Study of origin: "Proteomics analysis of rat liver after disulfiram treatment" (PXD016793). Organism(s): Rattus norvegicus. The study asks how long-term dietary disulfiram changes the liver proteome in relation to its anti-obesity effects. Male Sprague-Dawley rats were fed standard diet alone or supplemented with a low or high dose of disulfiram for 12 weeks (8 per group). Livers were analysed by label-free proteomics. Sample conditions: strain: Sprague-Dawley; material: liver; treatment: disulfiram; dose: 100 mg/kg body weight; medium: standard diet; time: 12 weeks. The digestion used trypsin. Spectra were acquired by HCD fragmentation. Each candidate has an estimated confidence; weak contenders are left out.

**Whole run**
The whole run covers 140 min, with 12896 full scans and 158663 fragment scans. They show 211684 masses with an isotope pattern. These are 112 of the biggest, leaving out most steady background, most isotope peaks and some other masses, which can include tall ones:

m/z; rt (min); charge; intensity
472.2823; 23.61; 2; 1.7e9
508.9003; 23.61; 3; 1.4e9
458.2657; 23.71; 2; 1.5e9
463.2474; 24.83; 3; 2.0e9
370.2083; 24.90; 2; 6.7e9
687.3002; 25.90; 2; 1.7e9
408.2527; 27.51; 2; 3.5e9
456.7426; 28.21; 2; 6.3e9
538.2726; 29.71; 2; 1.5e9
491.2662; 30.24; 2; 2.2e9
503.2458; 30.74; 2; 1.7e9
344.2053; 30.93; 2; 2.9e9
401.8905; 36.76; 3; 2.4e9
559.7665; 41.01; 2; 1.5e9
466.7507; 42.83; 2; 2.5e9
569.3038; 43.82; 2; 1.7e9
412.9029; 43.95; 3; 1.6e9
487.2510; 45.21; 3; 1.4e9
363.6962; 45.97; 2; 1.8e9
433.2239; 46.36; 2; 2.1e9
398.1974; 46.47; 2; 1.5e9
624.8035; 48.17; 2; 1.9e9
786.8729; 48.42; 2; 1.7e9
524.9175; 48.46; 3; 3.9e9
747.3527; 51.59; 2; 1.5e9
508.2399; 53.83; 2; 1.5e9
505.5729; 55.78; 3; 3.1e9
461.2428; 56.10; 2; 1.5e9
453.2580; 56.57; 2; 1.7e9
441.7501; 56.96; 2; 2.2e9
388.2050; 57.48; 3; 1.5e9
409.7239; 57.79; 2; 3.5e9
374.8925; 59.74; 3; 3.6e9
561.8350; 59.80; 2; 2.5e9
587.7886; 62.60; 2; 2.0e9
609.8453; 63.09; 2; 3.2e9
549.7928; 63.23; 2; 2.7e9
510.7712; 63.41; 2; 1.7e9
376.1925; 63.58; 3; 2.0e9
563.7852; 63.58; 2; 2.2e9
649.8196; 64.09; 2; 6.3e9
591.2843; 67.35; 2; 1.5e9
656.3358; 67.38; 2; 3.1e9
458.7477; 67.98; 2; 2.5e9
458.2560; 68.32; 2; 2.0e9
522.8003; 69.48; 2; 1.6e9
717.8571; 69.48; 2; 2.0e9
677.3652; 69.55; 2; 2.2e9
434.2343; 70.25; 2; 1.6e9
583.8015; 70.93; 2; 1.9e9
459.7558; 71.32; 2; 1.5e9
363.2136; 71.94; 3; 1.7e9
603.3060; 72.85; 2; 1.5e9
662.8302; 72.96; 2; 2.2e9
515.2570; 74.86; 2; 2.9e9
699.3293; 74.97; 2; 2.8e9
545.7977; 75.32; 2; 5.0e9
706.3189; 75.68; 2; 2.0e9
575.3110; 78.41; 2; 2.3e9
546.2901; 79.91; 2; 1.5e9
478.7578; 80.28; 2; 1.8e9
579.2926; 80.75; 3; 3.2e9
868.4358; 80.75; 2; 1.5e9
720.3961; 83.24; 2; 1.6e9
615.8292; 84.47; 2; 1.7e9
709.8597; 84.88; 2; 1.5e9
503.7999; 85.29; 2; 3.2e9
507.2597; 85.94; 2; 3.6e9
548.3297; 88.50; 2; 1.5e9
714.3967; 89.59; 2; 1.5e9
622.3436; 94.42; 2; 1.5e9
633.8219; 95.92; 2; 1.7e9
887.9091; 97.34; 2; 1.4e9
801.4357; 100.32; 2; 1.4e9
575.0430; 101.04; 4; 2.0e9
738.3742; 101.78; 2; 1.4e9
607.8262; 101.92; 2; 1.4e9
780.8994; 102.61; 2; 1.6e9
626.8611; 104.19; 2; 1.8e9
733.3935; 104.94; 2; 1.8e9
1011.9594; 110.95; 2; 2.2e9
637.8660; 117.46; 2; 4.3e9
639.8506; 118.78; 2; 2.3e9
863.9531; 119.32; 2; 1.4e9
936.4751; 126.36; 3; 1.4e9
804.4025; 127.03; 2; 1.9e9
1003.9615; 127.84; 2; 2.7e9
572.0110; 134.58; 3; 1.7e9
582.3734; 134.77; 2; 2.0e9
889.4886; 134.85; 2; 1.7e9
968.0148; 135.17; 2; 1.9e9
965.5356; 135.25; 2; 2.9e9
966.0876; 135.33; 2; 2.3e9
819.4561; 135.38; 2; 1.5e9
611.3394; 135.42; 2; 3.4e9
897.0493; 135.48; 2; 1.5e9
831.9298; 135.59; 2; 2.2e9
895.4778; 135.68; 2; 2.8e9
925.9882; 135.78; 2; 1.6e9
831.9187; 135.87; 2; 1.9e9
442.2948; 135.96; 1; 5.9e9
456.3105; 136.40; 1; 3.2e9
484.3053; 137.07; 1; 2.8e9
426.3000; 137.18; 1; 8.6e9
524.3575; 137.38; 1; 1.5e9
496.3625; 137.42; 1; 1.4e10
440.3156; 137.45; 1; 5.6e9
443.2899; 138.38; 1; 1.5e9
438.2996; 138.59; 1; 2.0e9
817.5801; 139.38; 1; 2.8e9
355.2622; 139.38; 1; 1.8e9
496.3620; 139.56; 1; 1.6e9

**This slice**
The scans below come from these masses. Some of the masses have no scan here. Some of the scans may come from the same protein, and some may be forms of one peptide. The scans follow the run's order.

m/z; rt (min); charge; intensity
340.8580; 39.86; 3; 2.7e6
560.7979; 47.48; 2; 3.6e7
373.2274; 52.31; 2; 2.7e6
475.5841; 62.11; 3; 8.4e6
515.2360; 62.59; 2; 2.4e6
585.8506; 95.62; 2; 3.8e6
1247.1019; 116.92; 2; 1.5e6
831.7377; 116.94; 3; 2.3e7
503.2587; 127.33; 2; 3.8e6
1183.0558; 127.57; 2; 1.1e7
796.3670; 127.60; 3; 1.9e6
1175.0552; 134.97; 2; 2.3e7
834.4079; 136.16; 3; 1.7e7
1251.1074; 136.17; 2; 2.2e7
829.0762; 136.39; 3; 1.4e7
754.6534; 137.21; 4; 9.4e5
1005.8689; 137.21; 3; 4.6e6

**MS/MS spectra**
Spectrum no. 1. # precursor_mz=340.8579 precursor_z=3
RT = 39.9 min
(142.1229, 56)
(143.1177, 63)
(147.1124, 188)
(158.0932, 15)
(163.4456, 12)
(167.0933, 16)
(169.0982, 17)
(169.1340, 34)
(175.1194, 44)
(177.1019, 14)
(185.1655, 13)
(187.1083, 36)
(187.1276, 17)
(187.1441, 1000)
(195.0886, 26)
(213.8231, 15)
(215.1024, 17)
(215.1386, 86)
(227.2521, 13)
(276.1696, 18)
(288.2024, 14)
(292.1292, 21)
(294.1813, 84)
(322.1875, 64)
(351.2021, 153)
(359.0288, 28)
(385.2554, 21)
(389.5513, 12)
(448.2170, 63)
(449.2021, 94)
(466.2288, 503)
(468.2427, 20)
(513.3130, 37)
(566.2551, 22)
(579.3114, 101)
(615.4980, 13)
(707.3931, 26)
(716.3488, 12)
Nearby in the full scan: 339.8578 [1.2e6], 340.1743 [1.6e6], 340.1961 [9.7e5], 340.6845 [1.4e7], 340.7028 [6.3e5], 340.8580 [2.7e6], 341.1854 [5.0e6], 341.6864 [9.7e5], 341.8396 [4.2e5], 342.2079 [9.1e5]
Ion assignments: y1-NH3 at 158.0932, y1 at 175.1194, a2 at 187.1083, b2 at 215.1024, y2 at 288.2024, y3 at 385.2554, y4 at 513.3130, y6 at 707.3931
Peptide call: VDVGHQPLR [90%]
Protein: Extended synaptotagmin 2 (Esyt2, A0ABK0L8J3)

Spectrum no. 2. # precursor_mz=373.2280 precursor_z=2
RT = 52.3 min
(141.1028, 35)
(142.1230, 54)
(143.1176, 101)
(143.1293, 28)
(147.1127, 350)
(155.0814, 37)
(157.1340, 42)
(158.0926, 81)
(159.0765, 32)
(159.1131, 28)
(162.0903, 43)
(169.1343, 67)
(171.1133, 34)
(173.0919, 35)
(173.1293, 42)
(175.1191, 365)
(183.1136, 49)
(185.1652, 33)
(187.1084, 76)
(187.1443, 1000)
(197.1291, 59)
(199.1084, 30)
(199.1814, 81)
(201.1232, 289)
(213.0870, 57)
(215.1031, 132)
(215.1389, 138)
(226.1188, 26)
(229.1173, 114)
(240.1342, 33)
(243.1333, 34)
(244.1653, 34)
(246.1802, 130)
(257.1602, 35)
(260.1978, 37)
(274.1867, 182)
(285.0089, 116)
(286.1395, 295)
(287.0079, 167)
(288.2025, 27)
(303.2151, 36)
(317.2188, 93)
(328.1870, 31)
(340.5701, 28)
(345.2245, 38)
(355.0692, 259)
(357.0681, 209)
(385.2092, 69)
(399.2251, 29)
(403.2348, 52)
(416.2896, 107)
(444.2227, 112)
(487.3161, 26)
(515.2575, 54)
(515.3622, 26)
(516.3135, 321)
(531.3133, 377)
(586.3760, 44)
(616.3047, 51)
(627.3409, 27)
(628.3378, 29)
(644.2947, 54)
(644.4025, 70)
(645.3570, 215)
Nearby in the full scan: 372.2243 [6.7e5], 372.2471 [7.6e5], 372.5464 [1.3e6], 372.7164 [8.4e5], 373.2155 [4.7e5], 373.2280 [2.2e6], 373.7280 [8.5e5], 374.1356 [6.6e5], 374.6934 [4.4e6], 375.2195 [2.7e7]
Ion assignments: y1 at 147.1127, a2 at 187.1443, b2-H2O at 197.1291, b2 at 215.1389, y2 at 246.1802, internal DVA at 286.1395, y3 at 317.2188, internal LDV at 328.1870, internal DVAV at 385.2092, internal LDVA at 399.2251, y4 at 416.2896, y5 at 531.3133, y6 at 644.4025
Peptide call: TLDVAVK [85%]; or TIDAVVK [5%]
The evidence is split between these peptides.
Protein: Extended synaptotagmin 2 (Esyt2, A0ABK0L8J3)

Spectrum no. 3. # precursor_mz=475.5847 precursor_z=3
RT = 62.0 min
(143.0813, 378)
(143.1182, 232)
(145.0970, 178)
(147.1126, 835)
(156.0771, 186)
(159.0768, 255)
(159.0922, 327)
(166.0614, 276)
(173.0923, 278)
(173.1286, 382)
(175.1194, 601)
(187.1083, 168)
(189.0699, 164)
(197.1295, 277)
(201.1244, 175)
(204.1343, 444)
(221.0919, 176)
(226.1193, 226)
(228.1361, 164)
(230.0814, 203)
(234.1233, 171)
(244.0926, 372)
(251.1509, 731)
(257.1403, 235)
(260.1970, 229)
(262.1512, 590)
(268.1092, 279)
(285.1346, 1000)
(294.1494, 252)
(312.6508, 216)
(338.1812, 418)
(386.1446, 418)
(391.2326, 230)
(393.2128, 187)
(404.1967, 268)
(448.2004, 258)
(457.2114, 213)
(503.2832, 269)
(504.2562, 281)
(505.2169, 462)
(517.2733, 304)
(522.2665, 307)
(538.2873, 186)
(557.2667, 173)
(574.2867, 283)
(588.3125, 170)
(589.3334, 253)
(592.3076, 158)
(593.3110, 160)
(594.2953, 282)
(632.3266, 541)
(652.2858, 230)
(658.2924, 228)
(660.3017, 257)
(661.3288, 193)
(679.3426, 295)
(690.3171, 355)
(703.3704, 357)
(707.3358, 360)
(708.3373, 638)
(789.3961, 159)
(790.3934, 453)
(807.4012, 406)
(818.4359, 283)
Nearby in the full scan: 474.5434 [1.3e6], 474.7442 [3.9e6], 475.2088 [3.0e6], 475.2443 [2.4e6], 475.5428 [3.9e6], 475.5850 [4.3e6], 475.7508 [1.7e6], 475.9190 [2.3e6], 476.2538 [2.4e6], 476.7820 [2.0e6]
Ion assignments: y1 at 147.1126, b2 at 251.1509, y2 at 260.1970, b3 at 338.1812, y4 at 503.2832, b5-H2O at 504.2562, b5 at 522.2665, y5 at 632.3266, y6 at 703.3704, y7 at 790.3934
Peptide call: LHSPSLSAEENLK [99%]
Protein: 6-pyruvoyl tetrahydrobiopterin synthase (Pts, P27213)
Another precursor seems to contribute: FHYGFNSNYM(ox)K/3 at m/z 475.21, with b2 at 285.1346, y2 at 294.1494, b3 at 448.2004, y3 at 457.2114, b4 at 505.2169, b5 at 652.2858

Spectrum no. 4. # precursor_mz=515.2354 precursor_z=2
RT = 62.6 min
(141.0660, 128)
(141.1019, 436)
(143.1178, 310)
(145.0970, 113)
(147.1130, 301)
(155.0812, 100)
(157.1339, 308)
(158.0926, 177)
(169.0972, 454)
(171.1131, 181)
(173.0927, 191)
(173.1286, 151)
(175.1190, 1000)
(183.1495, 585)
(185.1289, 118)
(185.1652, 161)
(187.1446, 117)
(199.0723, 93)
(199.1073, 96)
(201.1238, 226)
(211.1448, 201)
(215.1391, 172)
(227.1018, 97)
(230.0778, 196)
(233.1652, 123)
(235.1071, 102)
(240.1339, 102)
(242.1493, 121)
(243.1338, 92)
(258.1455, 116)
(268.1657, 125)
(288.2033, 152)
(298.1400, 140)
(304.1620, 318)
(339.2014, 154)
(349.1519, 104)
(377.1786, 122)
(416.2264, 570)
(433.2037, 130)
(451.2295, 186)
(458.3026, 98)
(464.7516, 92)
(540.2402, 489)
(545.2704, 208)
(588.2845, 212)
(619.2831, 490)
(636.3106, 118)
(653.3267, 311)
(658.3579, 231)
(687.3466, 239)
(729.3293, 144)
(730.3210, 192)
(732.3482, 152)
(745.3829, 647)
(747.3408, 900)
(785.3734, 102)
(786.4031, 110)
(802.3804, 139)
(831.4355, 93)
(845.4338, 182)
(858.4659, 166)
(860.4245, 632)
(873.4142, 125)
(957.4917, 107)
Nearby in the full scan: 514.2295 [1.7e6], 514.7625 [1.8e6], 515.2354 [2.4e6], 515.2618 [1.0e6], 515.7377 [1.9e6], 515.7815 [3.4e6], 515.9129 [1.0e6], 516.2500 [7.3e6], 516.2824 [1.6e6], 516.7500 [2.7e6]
Ion assignments: y1-NH3 at 158.0926, y1 at 175.1190, b3 at 230.0778, y3 at 377.1786, y4 at 540.2402, y5 at 653.3267
Peptide call: GGDFLYSDR [99%]
Protein: Copper homeostasis protein cutC homolog (Cutc, A6JHD8)
Another precursor seems to contribute: APIQWEER/2 at m/z 514.76, with b2 at 169.0972, y2 at 304.1620, y3 at 433.2037, y4 at 619.2831, y5 at 747.3408, y6 at 860.4245

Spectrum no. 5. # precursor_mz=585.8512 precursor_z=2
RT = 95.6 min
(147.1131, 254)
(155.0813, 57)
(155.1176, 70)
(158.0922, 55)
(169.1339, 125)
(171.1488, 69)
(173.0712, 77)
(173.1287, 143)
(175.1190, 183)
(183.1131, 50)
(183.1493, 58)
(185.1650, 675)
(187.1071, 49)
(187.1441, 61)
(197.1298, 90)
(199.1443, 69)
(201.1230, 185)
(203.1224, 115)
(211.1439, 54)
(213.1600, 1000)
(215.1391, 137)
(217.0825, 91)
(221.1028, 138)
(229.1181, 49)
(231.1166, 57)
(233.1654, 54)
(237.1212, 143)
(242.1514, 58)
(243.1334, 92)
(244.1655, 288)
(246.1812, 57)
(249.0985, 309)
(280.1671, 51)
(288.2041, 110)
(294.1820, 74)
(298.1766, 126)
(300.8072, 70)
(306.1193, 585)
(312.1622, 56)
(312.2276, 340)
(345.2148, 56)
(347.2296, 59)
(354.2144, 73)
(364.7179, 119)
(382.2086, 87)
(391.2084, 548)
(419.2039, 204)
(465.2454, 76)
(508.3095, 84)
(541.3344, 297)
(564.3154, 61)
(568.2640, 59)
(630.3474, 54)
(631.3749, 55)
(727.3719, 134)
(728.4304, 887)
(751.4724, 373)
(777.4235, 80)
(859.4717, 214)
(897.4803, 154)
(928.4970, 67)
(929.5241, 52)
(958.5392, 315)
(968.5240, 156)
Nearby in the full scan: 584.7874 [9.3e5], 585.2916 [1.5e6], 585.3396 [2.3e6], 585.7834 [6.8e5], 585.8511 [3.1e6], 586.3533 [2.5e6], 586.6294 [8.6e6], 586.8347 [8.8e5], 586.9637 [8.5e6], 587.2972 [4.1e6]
Ion assignments: y1 at 147.1131, a2 at 185.1650, b2 at 213.1600, y2 at 246.1812, b3 at 312.2276, y3 at 347.2296, y8^2+ at 364.7179, internal PGGGI at 382.2086, y7 at 631.3749, y8 at 728.4304, y9 at 859.4717, y10 at 958.5392
Peptide call: IVVMPGGGITVK [99%]
Protein: Copper homeostasis protein cutC homolog (Cutc, A6JHD8)

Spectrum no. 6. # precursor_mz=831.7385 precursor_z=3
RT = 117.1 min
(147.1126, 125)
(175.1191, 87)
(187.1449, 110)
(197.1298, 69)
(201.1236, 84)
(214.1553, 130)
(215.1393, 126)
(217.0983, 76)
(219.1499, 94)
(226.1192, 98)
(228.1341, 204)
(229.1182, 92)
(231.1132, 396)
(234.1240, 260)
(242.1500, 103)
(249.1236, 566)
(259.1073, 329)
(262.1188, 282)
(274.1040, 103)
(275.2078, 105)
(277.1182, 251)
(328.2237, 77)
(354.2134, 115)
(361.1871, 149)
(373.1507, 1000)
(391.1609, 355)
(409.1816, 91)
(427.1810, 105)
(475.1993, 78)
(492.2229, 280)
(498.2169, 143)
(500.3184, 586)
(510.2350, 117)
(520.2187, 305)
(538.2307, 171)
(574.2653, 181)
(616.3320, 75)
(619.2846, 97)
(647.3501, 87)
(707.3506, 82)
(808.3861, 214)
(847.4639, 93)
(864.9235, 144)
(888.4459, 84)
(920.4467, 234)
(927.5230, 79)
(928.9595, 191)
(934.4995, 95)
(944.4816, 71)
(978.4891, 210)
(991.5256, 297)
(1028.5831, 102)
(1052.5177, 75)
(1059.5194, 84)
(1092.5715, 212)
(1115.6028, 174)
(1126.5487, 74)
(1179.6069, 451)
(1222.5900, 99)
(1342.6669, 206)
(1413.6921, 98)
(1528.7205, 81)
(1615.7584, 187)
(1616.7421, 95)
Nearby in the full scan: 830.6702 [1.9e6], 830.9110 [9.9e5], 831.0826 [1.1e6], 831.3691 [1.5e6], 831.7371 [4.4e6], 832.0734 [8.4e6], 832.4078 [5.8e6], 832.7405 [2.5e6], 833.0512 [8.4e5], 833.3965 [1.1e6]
Ion assignments: y1 at 147.1126, internal LS at 201.1236, internal PQ at 226.1192, internal VQ at 228.1341, internal FN-CO at 234.1240, y4-NH3^2+ at 242.1500, a2 at 249.1236, b2-H2O at 259.1073, internal FN at 262.1188, internal SDA at 274.1040, y2 at 275.2078, b2 at 277.1182, internal PQK at 354.2134, internal NFV at 361.1871, b3-H2O at 373.1507, b3 at 391.1609, y4 at 500.3184, a4 at 510.2350, b4-H2O at 520.2187, b4 at 538.2307, b5-H2O at 619.2846, y5 at 647.3501, y13^2+ at 707.3506, y15^2+ at 808.3861, y7 at 847.4639, y16^2+ at 864.9235, y17-NH3^2+ at 920.4467, y9-CH4SO at 927.5230, y17^2+ at 928.9595, y8 at 934.4995, y18^2+ at 978.4891, y9 at 991.5256, y10 at 1092.5715, y11-CH4SO at 1115.6028, y11 at 1179.6069, y12 at 1342.6669, y13 at 1413.6921, y14 at 1528.7205, y15 at 1615.7584
Peptide call: EFNFVQLSDAYSTGSSLM(ox)PQKK [99%]
Protein: Argininosuccinate lyase (Asl, P20673)

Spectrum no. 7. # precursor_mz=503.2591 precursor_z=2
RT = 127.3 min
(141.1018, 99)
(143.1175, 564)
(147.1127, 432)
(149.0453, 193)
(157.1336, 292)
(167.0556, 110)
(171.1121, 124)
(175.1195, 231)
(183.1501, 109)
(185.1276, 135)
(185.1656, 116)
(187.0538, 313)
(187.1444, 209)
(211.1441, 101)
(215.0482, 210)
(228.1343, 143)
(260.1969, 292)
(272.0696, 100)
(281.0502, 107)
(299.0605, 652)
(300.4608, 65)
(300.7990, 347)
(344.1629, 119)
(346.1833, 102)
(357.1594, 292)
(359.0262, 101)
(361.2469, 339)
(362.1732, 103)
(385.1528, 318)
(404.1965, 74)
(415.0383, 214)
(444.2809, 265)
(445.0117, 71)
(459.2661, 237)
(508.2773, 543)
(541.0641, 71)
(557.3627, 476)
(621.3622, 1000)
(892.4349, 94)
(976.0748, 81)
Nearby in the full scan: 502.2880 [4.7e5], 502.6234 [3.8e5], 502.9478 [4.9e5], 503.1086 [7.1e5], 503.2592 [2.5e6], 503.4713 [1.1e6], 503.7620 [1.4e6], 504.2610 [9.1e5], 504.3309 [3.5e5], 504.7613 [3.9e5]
Ion assignments: y1 at 147.1127, a2 at 187.0538, b2 at 215.0482, y2 at 260.1969, b3 at 272.0696, internal LM(ox)T-H2O at 344.1629, a4 at 357.1594, y3 at 361.2469, internal LM(ox)T at 362.1732, b4 at 385.1528, y4-CH4SO at 444.2809, y4 at 508.2773, y5-CH4SO at 557.3627, y5 at 621.3622
Peptide call: C(pyrocam)AGLLM(ox)TLK [75%]
Protein: Argininosuccinate lyase (Asl, P20673), if the peptide is right

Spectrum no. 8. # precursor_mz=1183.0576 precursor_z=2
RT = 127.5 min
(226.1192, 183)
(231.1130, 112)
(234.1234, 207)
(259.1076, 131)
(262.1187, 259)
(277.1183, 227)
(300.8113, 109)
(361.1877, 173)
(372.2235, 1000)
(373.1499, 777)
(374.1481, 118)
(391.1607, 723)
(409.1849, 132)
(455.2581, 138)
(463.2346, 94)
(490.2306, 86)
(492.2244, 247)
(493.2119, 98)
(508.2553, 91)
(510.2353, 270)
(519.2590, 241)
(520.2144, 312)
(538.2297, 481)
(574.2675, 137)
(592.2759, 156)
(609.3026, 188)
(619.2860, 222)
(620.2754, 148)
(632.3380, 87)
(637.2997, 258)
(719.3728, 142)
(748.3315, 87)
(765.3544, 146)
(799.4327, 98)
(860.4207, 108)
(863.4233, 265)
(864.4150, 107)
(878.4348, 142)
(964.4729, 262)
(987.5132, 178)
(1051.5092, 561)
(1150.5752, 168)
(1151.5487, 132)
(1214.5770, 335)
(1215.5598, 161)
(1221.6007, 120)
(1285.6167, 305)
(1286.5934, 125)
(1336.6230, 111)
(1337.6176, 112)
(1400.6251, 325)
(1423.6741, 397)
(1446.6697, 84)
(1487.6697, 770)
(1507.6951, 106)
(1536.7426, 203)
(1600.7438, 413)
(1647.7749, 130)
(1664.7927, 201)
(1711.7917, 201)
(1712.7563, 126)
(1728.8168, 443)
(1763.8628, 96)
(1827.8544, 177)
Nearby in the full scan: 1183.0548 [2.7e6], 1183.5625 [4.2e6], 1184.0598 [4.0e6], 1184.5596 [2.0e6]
Against scan 6, this peptide measures about 128.09 Da lighter. The peaks in common include that scan's b2, b3 and b4. Moved by the same mass: that scan's y4 to 372.2235 (y3 here), y5 to 519.2590 (y4 here), y7 to 719.3728 (y6 here), y9 to 863.4233 (y8 here), y10 to 964.4729 (y9 here).
Ion assignments: internal PQ at 226.1192, internal FN-CO at 234.1234, b2-H2O at 259.1076, internal FN at 262.1187, b2 at 277.1183, internal NFV at 361.1877, y3 at 372.2235, b3-H2O at 373.1499, b3 at 391.1607, internal FNF at 409.1849, y4-CH4SO at 455.2581, internal FNFV at 508.2553, a4 at 510.2353, y4 at 519.2590, b4-H2O at 520.2144, b4 at 538.2297, a5 at 609.3026, b5-H2O at 619.2860, b5-NH3 at 620.2754, y5 at 632.3380, b5 at 637.2997, y6 at 719.3728, b6-NH3 at 748.3315, b6 at 765.3544, y8-CH4SO at 799.4327, b7-H2O at 860.4207, y8 at 863.4233, b7 at 878.4348, y9 at 964.4729, y10-CH4SO at 987.5132, y10 at 1051.5092, y11-CH4SO at 1150.5752, b10 at 1151.5487, y11 at 1214.5770, y12 at 1285.6167, y13 at 1400.6251, y14-CH4SO at 1423.6741, y14 at 1487.6697, y15-CH4SO at 1536.7426, y15 at 1600.7438, y16-NH3 at 1711.7917, y16 at 1728.8168, y17 at 1827.8544
Peptide call: EFNFVQLSDAYSTGSSLM(ox)PQK [99%]
Protein: Argininosuccinate lyase (Asl, P20673)

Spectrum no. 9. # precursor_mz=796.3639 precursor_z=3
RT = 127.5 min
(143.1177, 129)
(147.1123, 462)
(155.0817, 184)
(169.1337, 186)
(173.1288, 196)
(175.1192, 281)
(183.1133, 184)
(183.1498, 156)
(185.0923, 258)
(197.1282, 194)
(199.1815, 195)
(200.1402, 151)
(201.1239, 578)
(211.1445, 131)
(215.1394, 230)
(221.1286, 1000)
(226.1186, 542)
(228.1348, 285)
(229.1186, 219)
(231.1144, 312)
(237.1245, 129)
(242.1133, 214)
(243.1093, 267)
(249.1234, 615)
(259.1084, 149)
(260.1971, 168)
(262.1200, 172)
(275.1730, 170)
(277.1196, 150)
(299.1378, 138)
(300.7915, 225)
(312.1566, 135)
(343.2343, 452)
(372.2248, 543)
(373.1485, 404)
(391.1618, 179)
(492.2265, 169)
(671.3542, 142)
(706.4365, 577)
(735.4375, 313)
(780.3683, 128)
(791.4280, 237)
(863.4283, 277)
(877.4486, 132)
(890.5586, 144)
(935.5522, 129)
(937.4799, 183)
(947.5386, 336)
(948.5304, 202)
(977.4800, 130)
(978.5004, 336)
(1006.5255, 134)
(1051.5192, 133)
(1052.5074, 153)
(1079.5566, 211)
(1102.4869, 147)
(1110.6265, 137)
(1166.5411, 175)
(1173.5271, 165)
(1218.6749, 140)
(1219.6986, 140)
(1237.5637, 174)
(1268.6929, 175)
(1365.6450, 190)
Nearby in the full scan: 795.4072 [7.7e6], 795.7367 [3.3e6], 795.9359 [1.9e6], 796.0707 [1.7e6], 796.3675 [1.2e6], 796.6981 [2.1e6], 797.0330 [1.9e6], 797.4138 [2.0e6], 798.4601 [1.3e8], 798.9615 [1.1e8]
Ion assignments: y1 at 147.1123, a2 at 249.1234, b2-H2O at 259.1084, y2 at 275.1730, b2 at 277.1196, y3 at 372.2248, b3-H2O at 373.1485, b3 at 391.1618, y8 at 863.4283, y10 at 1051.5192, b9 at 1102.4869, b10 at 1173.5271
Peptide call: EFNFVQLSDAYSTGSSLM(ox)PQK with a sodium ion in place of a proton (+21.982 Da) (unlocalised) [40%]
Protein: Argininosuccinate lyase (Asl, P20673), if the peptide is right

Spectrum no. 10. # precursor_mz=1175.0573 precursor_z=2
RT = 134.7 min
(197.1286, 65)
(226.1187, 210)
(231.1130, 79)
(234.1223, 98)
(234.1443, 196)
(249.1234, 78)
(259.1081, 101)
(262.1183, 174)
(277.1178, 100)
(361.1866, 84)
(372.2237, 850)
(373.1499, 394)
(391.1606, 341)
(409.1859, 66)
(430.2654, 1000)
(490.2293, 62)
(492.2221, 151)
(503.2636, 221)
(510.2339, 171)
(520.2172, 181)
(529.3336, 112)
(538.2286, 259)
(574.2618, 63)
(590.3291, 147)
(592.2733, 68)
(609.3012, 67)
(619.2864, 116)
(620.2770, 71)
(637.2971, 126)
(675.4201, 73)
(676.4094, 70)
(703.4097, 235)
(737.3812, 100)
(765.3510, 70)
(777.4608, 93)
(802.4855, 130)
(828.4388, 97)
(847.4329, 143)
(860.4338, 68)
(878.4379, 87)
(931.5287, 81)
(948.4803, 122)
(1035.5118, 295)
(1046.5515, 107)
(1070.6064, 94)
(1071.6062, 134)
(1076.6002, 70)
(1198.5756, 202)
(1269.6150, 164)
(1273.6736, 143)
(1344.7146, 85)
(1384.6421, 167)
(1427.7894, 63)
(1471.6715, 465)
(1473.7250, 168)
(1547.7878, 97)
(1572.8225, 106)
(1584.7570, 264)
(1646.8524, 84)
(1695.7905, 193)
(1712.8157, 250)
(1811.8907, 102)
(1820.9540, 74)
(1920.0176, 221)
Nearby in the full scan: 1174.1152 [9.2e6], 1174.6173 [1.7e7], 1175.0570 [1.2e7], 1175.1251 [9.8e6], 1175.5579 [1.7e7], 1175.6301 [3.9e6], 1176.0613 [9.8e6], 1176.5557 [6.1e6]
Compared with scan 8, this peptide measures about 16.00 Da lighter. Shared peaks include that scan's b2, b3, b4, b5, b6, b7 and y3. Shifted by that mass: that scan's y4 to 503.2636, y8 to 847.4329, y9 to 948.4803, y10 to 1035.5118, y11 to 1198.5756.
Ion assignments: internal PQ at 226.1187, internal FN-CO at 234.1223, a2 at 249.1234, b2-H2O at 259.1081, internal FN at 262.1183, b2 at 277.1178, internal NFV at 361.1866, y3 at 372.2237, b3-H2O at 373.1499, b3 at 391.1606, internal FNF at 409.1859, y4 at 503.2636, a4 at 510.2339, b4-H2O at 520.2172, b4 at 538.2286, a5 at 609.3012, b5-H2O at 619.2864, b5 at 637.2971, b6 at 765.3510, y8 at 847.4329, b7-H2O at 860.4338, b7 at 878.4379, y9 at 948.4803, y10 at 1035.5118, y11 at 1198.5756, y12 at 1269.6150, y13 at 1384.6421, y14 at 1471.6715, y15 at 1584.7570, y16-NH3 at 1695.7905, y16 at 1712.8157, y17 at 1811.8907
Peptide call: EFNFVQLSDAYSTGSSLMPQK [99%]
Protein: Argininosuccinate lyase (Asl, P20673)

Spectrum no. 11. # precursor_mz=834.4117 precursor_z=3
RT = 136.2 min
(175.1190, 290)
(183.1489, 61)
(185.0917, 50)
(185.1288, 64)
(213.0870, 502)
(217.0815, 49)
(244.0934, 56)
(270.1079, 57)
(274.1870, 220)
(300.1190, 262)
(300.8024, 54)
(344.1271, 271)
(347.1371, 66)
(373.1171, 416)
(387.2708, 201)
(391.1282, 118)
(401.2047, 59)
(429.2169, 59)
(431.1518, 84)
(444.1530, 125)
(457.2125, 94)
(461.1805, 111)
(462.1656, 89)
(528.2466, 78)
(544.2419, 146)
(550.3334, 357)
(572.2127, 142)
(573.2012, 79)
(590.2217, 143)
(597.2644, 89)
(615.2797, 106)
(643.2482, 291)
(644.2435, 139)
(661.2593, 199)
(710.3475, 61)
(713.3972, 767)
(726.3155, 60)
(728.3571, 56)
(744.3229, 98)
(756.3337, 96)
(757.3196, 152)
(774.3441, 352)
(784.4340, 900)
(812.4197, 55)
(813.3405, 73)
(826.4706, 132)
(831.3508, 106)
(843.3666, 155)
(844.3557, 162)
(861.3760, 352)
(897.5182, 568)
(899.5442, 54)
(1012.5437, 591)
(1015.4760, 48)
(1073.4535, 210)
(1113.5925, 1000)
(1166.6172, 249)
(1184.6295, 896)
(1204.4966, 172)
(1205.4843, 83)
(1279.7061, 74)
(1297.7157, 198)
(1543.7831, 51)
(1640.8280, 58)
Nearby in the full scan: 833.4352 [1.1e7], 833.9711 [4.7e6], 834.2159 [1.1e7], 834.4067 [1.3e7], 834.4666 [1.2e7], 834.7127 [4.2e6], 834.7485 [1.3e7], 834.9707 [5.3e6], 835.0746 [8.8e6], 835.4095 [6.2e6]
Ion assignments: y1 at 175.1190, internal SP at 185.0917, internal AL at 185.1288, internal PD at 213.0870, internal TD at 217.0815, b2 at 244.0934, y2 at 274.1870, internal SPD at 300.1190, internal PDM at 344.1271, internal M(ox)AQ at 347.1371, b3-H2O at 373.1171, y3 at 387.2708, b3 at 391.1282, internal LATD at 401.2047, b4-H2O at 444.1530, internal PDML at 457.2125, internal NM(ox)AQ at 461.1805, b4 at 462.1656, internal PDMLA at 528.2466, y4 at 550.3334, b5-H2O at 572.2127, b5-NH3 at 573.2012, b5 at 590.2217, b6-CH4SO at 597.2644, b6-H2O at 643.2482, b6 at 661.2593, b7-CH4SO at 710.3475, y5 at 713.3972, b7-H2O at 756.3337, b7-NH3 at 757.3196, b7 at 774.3441, y6 at 784.4340, b8-H2O at 843.3666, b8-NH3 at 844.3557, b8 at 861.3760, y7 at 897.5182, y8 at 1012.5437, b10 at 1073.4535, y9 at 1113.5925, y10-H2O at 1166.6172, y10 at 1184.6295, b11 at 1204.4966, y11-H2O at 1279.7061, y11 at 1297.7157, y13 at 1543.7831, y14 at 1640.8280
Peptide call: ENM(ox)AQALSPDMLATDLAYYLVR [90%]
Protein: Argininosuccinate lyase (Asl, P20673)

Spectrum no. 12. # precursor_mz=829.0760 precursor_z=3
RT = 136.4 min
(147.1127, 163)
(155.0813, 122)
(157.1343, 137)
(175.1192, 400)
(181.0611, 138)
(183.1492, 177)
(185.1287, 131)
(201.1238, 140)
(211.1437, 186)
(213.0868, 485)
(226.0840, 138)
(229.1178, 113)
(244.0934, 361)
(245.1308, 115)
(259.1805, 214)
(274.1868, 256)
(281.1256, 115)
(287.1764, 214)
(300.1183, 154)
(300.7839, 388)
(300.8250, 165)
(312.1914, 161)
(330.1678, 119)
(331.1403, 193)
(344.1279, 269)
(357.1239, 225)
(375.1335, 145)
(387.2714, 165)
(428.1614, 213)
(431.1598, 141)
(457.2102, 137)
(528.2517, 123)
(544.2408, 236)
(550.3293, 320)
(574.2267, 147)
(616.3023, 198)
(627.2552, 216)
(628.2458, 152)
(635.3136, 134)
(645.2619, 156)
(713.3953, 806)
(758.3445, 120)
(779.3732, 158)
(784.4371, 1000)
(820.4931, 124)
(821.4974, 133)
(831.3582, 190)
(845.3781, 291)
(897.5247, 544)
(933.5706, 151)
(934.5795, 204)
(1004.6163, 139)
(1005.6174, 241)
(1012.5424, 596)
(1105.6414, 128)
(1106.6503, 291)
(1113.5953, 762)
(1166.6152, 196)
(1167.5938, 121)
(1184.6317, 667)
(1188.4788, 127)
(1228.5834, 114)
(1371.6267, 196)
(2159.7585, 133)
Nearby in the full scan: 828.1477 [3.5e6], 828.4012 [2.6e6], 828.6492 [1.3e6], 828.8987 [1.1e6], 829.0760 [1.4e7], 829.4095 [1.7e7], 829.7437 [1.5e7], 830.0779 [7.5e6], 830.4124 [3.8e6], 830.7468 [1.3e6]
Relative to scan 11, the neutral mass is about 16.01 Da lighter. Shared peaks include scan 11's y3, y4, y5, y6, y7, y8, y9 and y10. Shifted by that mass: that scan's b5 to 574.2267, b6 to 645.2619, b7 to 758.3445, b8 to 845.3781, b11 to 1188.4788.
Ion assignments: internal AL-CO at 157.1343, y1 at 175.1192, internal AL at 185.1287, internal LS at 201.1238, internal PD at 213.0868, b2-H2O at 226.0840, internal DL at 229.1178, b2 at 244.0934, internal ML at 245.1308, y2 at 274.1868, internal SPD at 300.1183, internal TDL at 330.1678, internal MAQ at 331.1403, internal PDM at 344.1279, b3-H2O at 357.1239, b3 at 375.1335, y3 at 387.2714, b4-H2O at 428.1614, internal SPDM at 431.1598, internal PDML at 457.2102, internal PDMLA at 528.2517, y4 at 550.3293, b5 at 574.2267, b6-H2O at 627.2552, b6-NH3 at 628.2458, b6 at 645.2619, y5 at 713.3953, b7 at 758.3445, y6 at 784.4371, b8 at 845.3781, y7 at 897.5247, y8 at 1012.5424, y9 at 1113.5953, y10-H2O at 1166.6152, y10-NH3 at 1167.5938, y10 at 1184.6317, b11 at 1188.4788
Peptide call: ENMAQALSPDMLATDLAYYLVR [99%]
Protein: Argininosuccinate lyase (Asl, P20673)

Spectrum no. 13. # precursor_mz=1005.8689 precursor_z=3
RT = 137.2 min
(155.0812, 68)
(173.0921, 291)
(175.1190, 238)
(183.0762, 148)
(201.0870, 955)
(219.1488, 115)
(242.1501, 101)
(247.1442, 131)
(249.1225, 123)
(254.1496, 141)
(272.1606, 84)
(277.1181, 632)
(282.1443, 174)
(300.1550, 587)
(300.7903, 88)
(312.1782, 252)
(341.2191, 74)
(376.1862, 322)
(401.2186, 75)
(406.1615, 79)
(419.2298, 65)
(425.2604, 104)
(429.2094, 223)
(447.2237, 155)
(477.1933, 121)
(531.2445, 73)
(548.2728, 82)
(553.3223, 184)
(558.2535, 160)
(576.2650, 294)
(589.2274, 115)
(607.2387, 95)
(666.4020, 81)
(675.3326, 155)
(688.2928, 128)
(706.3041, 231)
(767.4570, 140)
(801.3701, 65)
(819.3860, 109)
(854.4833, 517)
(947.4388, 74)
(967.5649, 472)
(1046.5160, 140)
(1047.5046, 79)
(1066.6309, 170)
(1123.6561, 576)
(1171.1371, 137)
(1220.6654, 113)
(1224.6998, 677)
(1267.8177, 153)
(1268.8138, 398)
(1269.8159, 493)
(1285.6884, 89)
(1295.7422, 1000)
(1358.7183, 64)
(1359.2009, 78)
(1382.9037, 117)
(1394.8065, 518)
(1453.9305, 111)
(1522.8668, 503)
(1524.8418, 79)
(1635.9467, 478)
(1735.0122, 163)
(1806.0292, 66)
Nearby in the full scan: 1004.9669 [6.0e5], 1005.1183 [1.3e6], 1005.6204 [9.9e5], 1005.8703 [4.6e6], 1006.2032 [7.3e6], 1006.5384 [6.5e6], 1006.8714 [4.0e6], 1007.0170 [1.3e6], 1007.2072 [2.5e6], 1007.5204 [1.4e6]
Ion assignments: a2 at 173.0921, y1 at 175.1190, b2-H2O at 183.0762, b2 at 201.0870, internal VF-CO at 219.1488, internal LQ at 242.1501, internal VF at 247.1442, internal FE-CO at 249.1225, a3 at 272.1606, internal FE at 277.1181, b3-H2O at 282.1443, b3 at 300.1550, y2 at 312.1782, internal VLQ at 341.2191, internal VFE at 376.1862, y7-NH3^2+ at 419.2298, y3 at 425.2604, b4-H2O at 429.2094, b4 at 447.2237, a5 at 548.2728, y4 at 553.3223, b5-H2O at 558.2535, b5 at 576.2650, y5 at 666.4020, b6 at 675.3326, y6 at 767.4570, y7 at 854.4833, y8 at 967.5649, y9 at 1066.6309, y10 at 1123.6561, y22^2+ at 1171.1371, y23^2+ at 1220.6654, y11 at 1224.6998, y12 at 1295.7422, y25^2+ at 1358.7183, y13 at 1394.8065, y14 at 1522.8668, y15 at 1635.9467, y16 at 1735.0122
Peptide call: EAVFEVSDTMTAVLQVATGVISTLQIHR [99%]
Protein: Argininosuccinate lyase (Asl, P20673)

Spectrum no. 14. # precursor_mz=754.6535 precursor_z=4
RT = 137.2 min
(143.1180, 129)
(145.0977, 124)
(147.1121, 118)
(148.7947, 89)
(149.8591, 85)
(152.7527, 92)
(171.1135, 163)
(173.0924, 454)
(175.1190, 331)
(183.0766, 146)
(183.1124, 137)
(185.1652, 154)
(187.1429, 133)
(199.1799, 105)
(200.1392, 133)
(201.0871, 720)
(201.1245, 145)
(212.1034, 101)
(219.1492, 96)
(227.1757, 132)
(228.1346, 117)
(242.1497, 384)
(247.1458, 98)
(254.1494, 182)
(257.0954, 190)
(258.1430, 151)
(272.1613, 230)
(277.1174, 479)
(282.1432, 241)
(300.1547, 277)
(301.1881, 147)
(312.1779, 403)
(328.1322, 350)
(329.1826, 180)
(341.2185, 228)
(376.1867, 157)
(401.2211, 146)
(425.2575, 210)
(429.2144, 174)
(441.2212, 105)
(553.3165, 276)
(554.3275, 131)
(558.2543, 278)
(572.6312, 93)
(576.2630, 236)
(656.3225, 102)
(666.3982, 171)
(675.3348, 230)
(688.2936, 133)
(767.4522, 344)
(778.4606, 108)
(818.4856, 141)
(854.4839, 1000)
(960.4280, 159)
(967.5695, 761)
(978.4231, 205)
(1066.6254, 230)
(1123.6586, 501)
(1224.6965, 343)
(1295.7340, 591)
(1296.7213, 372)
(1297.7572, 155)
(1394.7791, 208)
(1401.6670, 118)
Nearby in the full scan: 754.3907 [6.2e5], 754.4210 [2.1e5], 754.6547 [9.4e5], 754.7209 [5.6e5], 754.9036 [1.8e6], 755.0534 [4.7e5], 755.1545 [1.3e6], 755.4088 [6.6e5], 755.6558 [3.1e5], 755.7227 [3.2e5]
The same neutral mass as scan 13, in a different charge state and at about the same time. Shared peaks include scan 13's y5, y6, y7, y8, y9, y10, y11 and y12.
Ion assignments: internal AV-CO at 143.1180, internal AV at 171.1135, a2 at 173.0924, y1 at 175.1190, b2-H2O at 183.0766, internal IS-H2O at 183.1124, internal QV-CO at 200.1392, b2 at 201.0871, internal IS at 201.1245, internal VF-CO at 219.1492, internal QV at 228.1346, internal LQ at 242.1497, internal VF at 247.1458, internal TGV at 258.1430, a3 at 272.1613, internal FE at 277.1174, b3-H2O at 282.1432, b3 at 300.1547, y2 at 312.1779, internal VATG at 329.1826, internal VLQ at 341.2185, internal VFE at 376.1867, y3 at 425.2575, b4-H2O at 429.2144, y4 at 553.3165, b5-H2O at 558.2543, b5 at 576.2630, y5 at 666.3982, b6 at 675.3348, y6 at 767.4522, y15^2+ at 818.4856, y7 at 854.4839, b9-H2O at 960.4280, y8 at 967.5695, b9 at 978.4231, y9 at 1066.6254, y10 at 1123.6586, y11 at 1224.6965, y12 at 1295.7340
Peptide call: EAVFEVSDTMTAVLQVATGVISTLQIHR [99%]
Protein: Argininosuccinate lyase (Asl, P20673)

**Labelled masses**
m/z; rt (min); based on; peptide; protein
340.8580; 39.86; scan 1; VDVGHQPLR; Esyt2
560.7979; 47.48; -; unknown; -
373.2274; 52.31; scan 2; TLDVAVK; Esyt2
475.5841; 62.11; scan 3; LHSPSLSAEENLK; Pts
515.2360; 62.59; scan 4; GGDFLYSDR; Cutc
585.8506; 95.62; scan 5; IVVMPGGGITVK; Cutc
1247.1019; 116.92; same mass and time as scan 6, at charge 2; EFNFVQLSDAYSTGSSLM(ox)PQKK; Asl
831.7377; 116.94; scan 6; EFNFVQLSDAYSTGSSLM(ox)PQKK; Asl
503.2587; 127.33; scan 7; C(pyrocam)AGLLM(ox)TLK (uncertain); Asl, if the peptide is right
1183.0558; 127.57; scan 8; EFNFVQLSDAYSTGSSLM(ox)PQK; Asl
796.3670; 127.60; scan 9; EFNFVQLSDAYSTGSSLM(ox)PQK + a sodium ion in place of a proton (+21.982 Da) (site open) (only a guess); Asl, if the peptide is right
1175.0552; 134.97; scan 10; EFNFVQLSDAYSTGSSLMPQK; Asl
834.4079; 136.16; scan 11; ENM(ox)AQALSPDMLATDLAYYLVR; Asl
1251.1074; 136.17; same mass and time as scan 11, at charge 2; ENM(ox)AQALSPDMLATDLAYYLVR; Asl
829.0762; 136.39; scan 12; ENMAQALSPDMLATDLAYYLVR; Asl
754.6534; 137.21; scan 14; EAVFEVSDTMTAVLQVATGVISTLQIHR; Asl
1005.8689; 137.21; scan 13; EAVFEVSDTMTAVLQVATGVISTLQIHR; Asl

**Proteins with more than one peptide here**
- Scans 1 and 2: 2 peptides of Extended synaptotagmin 2 (Esyt2, A0ABK0L8J3). These scans cover residues 164-172 and 848-854 of its 900 residues.
- Scans 4 and 5: 2 peptides of Copper homeostasis protein cutC homolog (Cutc, A6JHD8). These scans cover residues 85-93 and 189-200 of its 266 residues.
- Scans 6, 8, 10, 11, 12, 13 and 14: 4 peptides of Argininosuccinate lyase (Asl, P20673). These scans cover residues 267-288 and 330-379 of its 461 residues. Scans 7 and 9 may belong here too.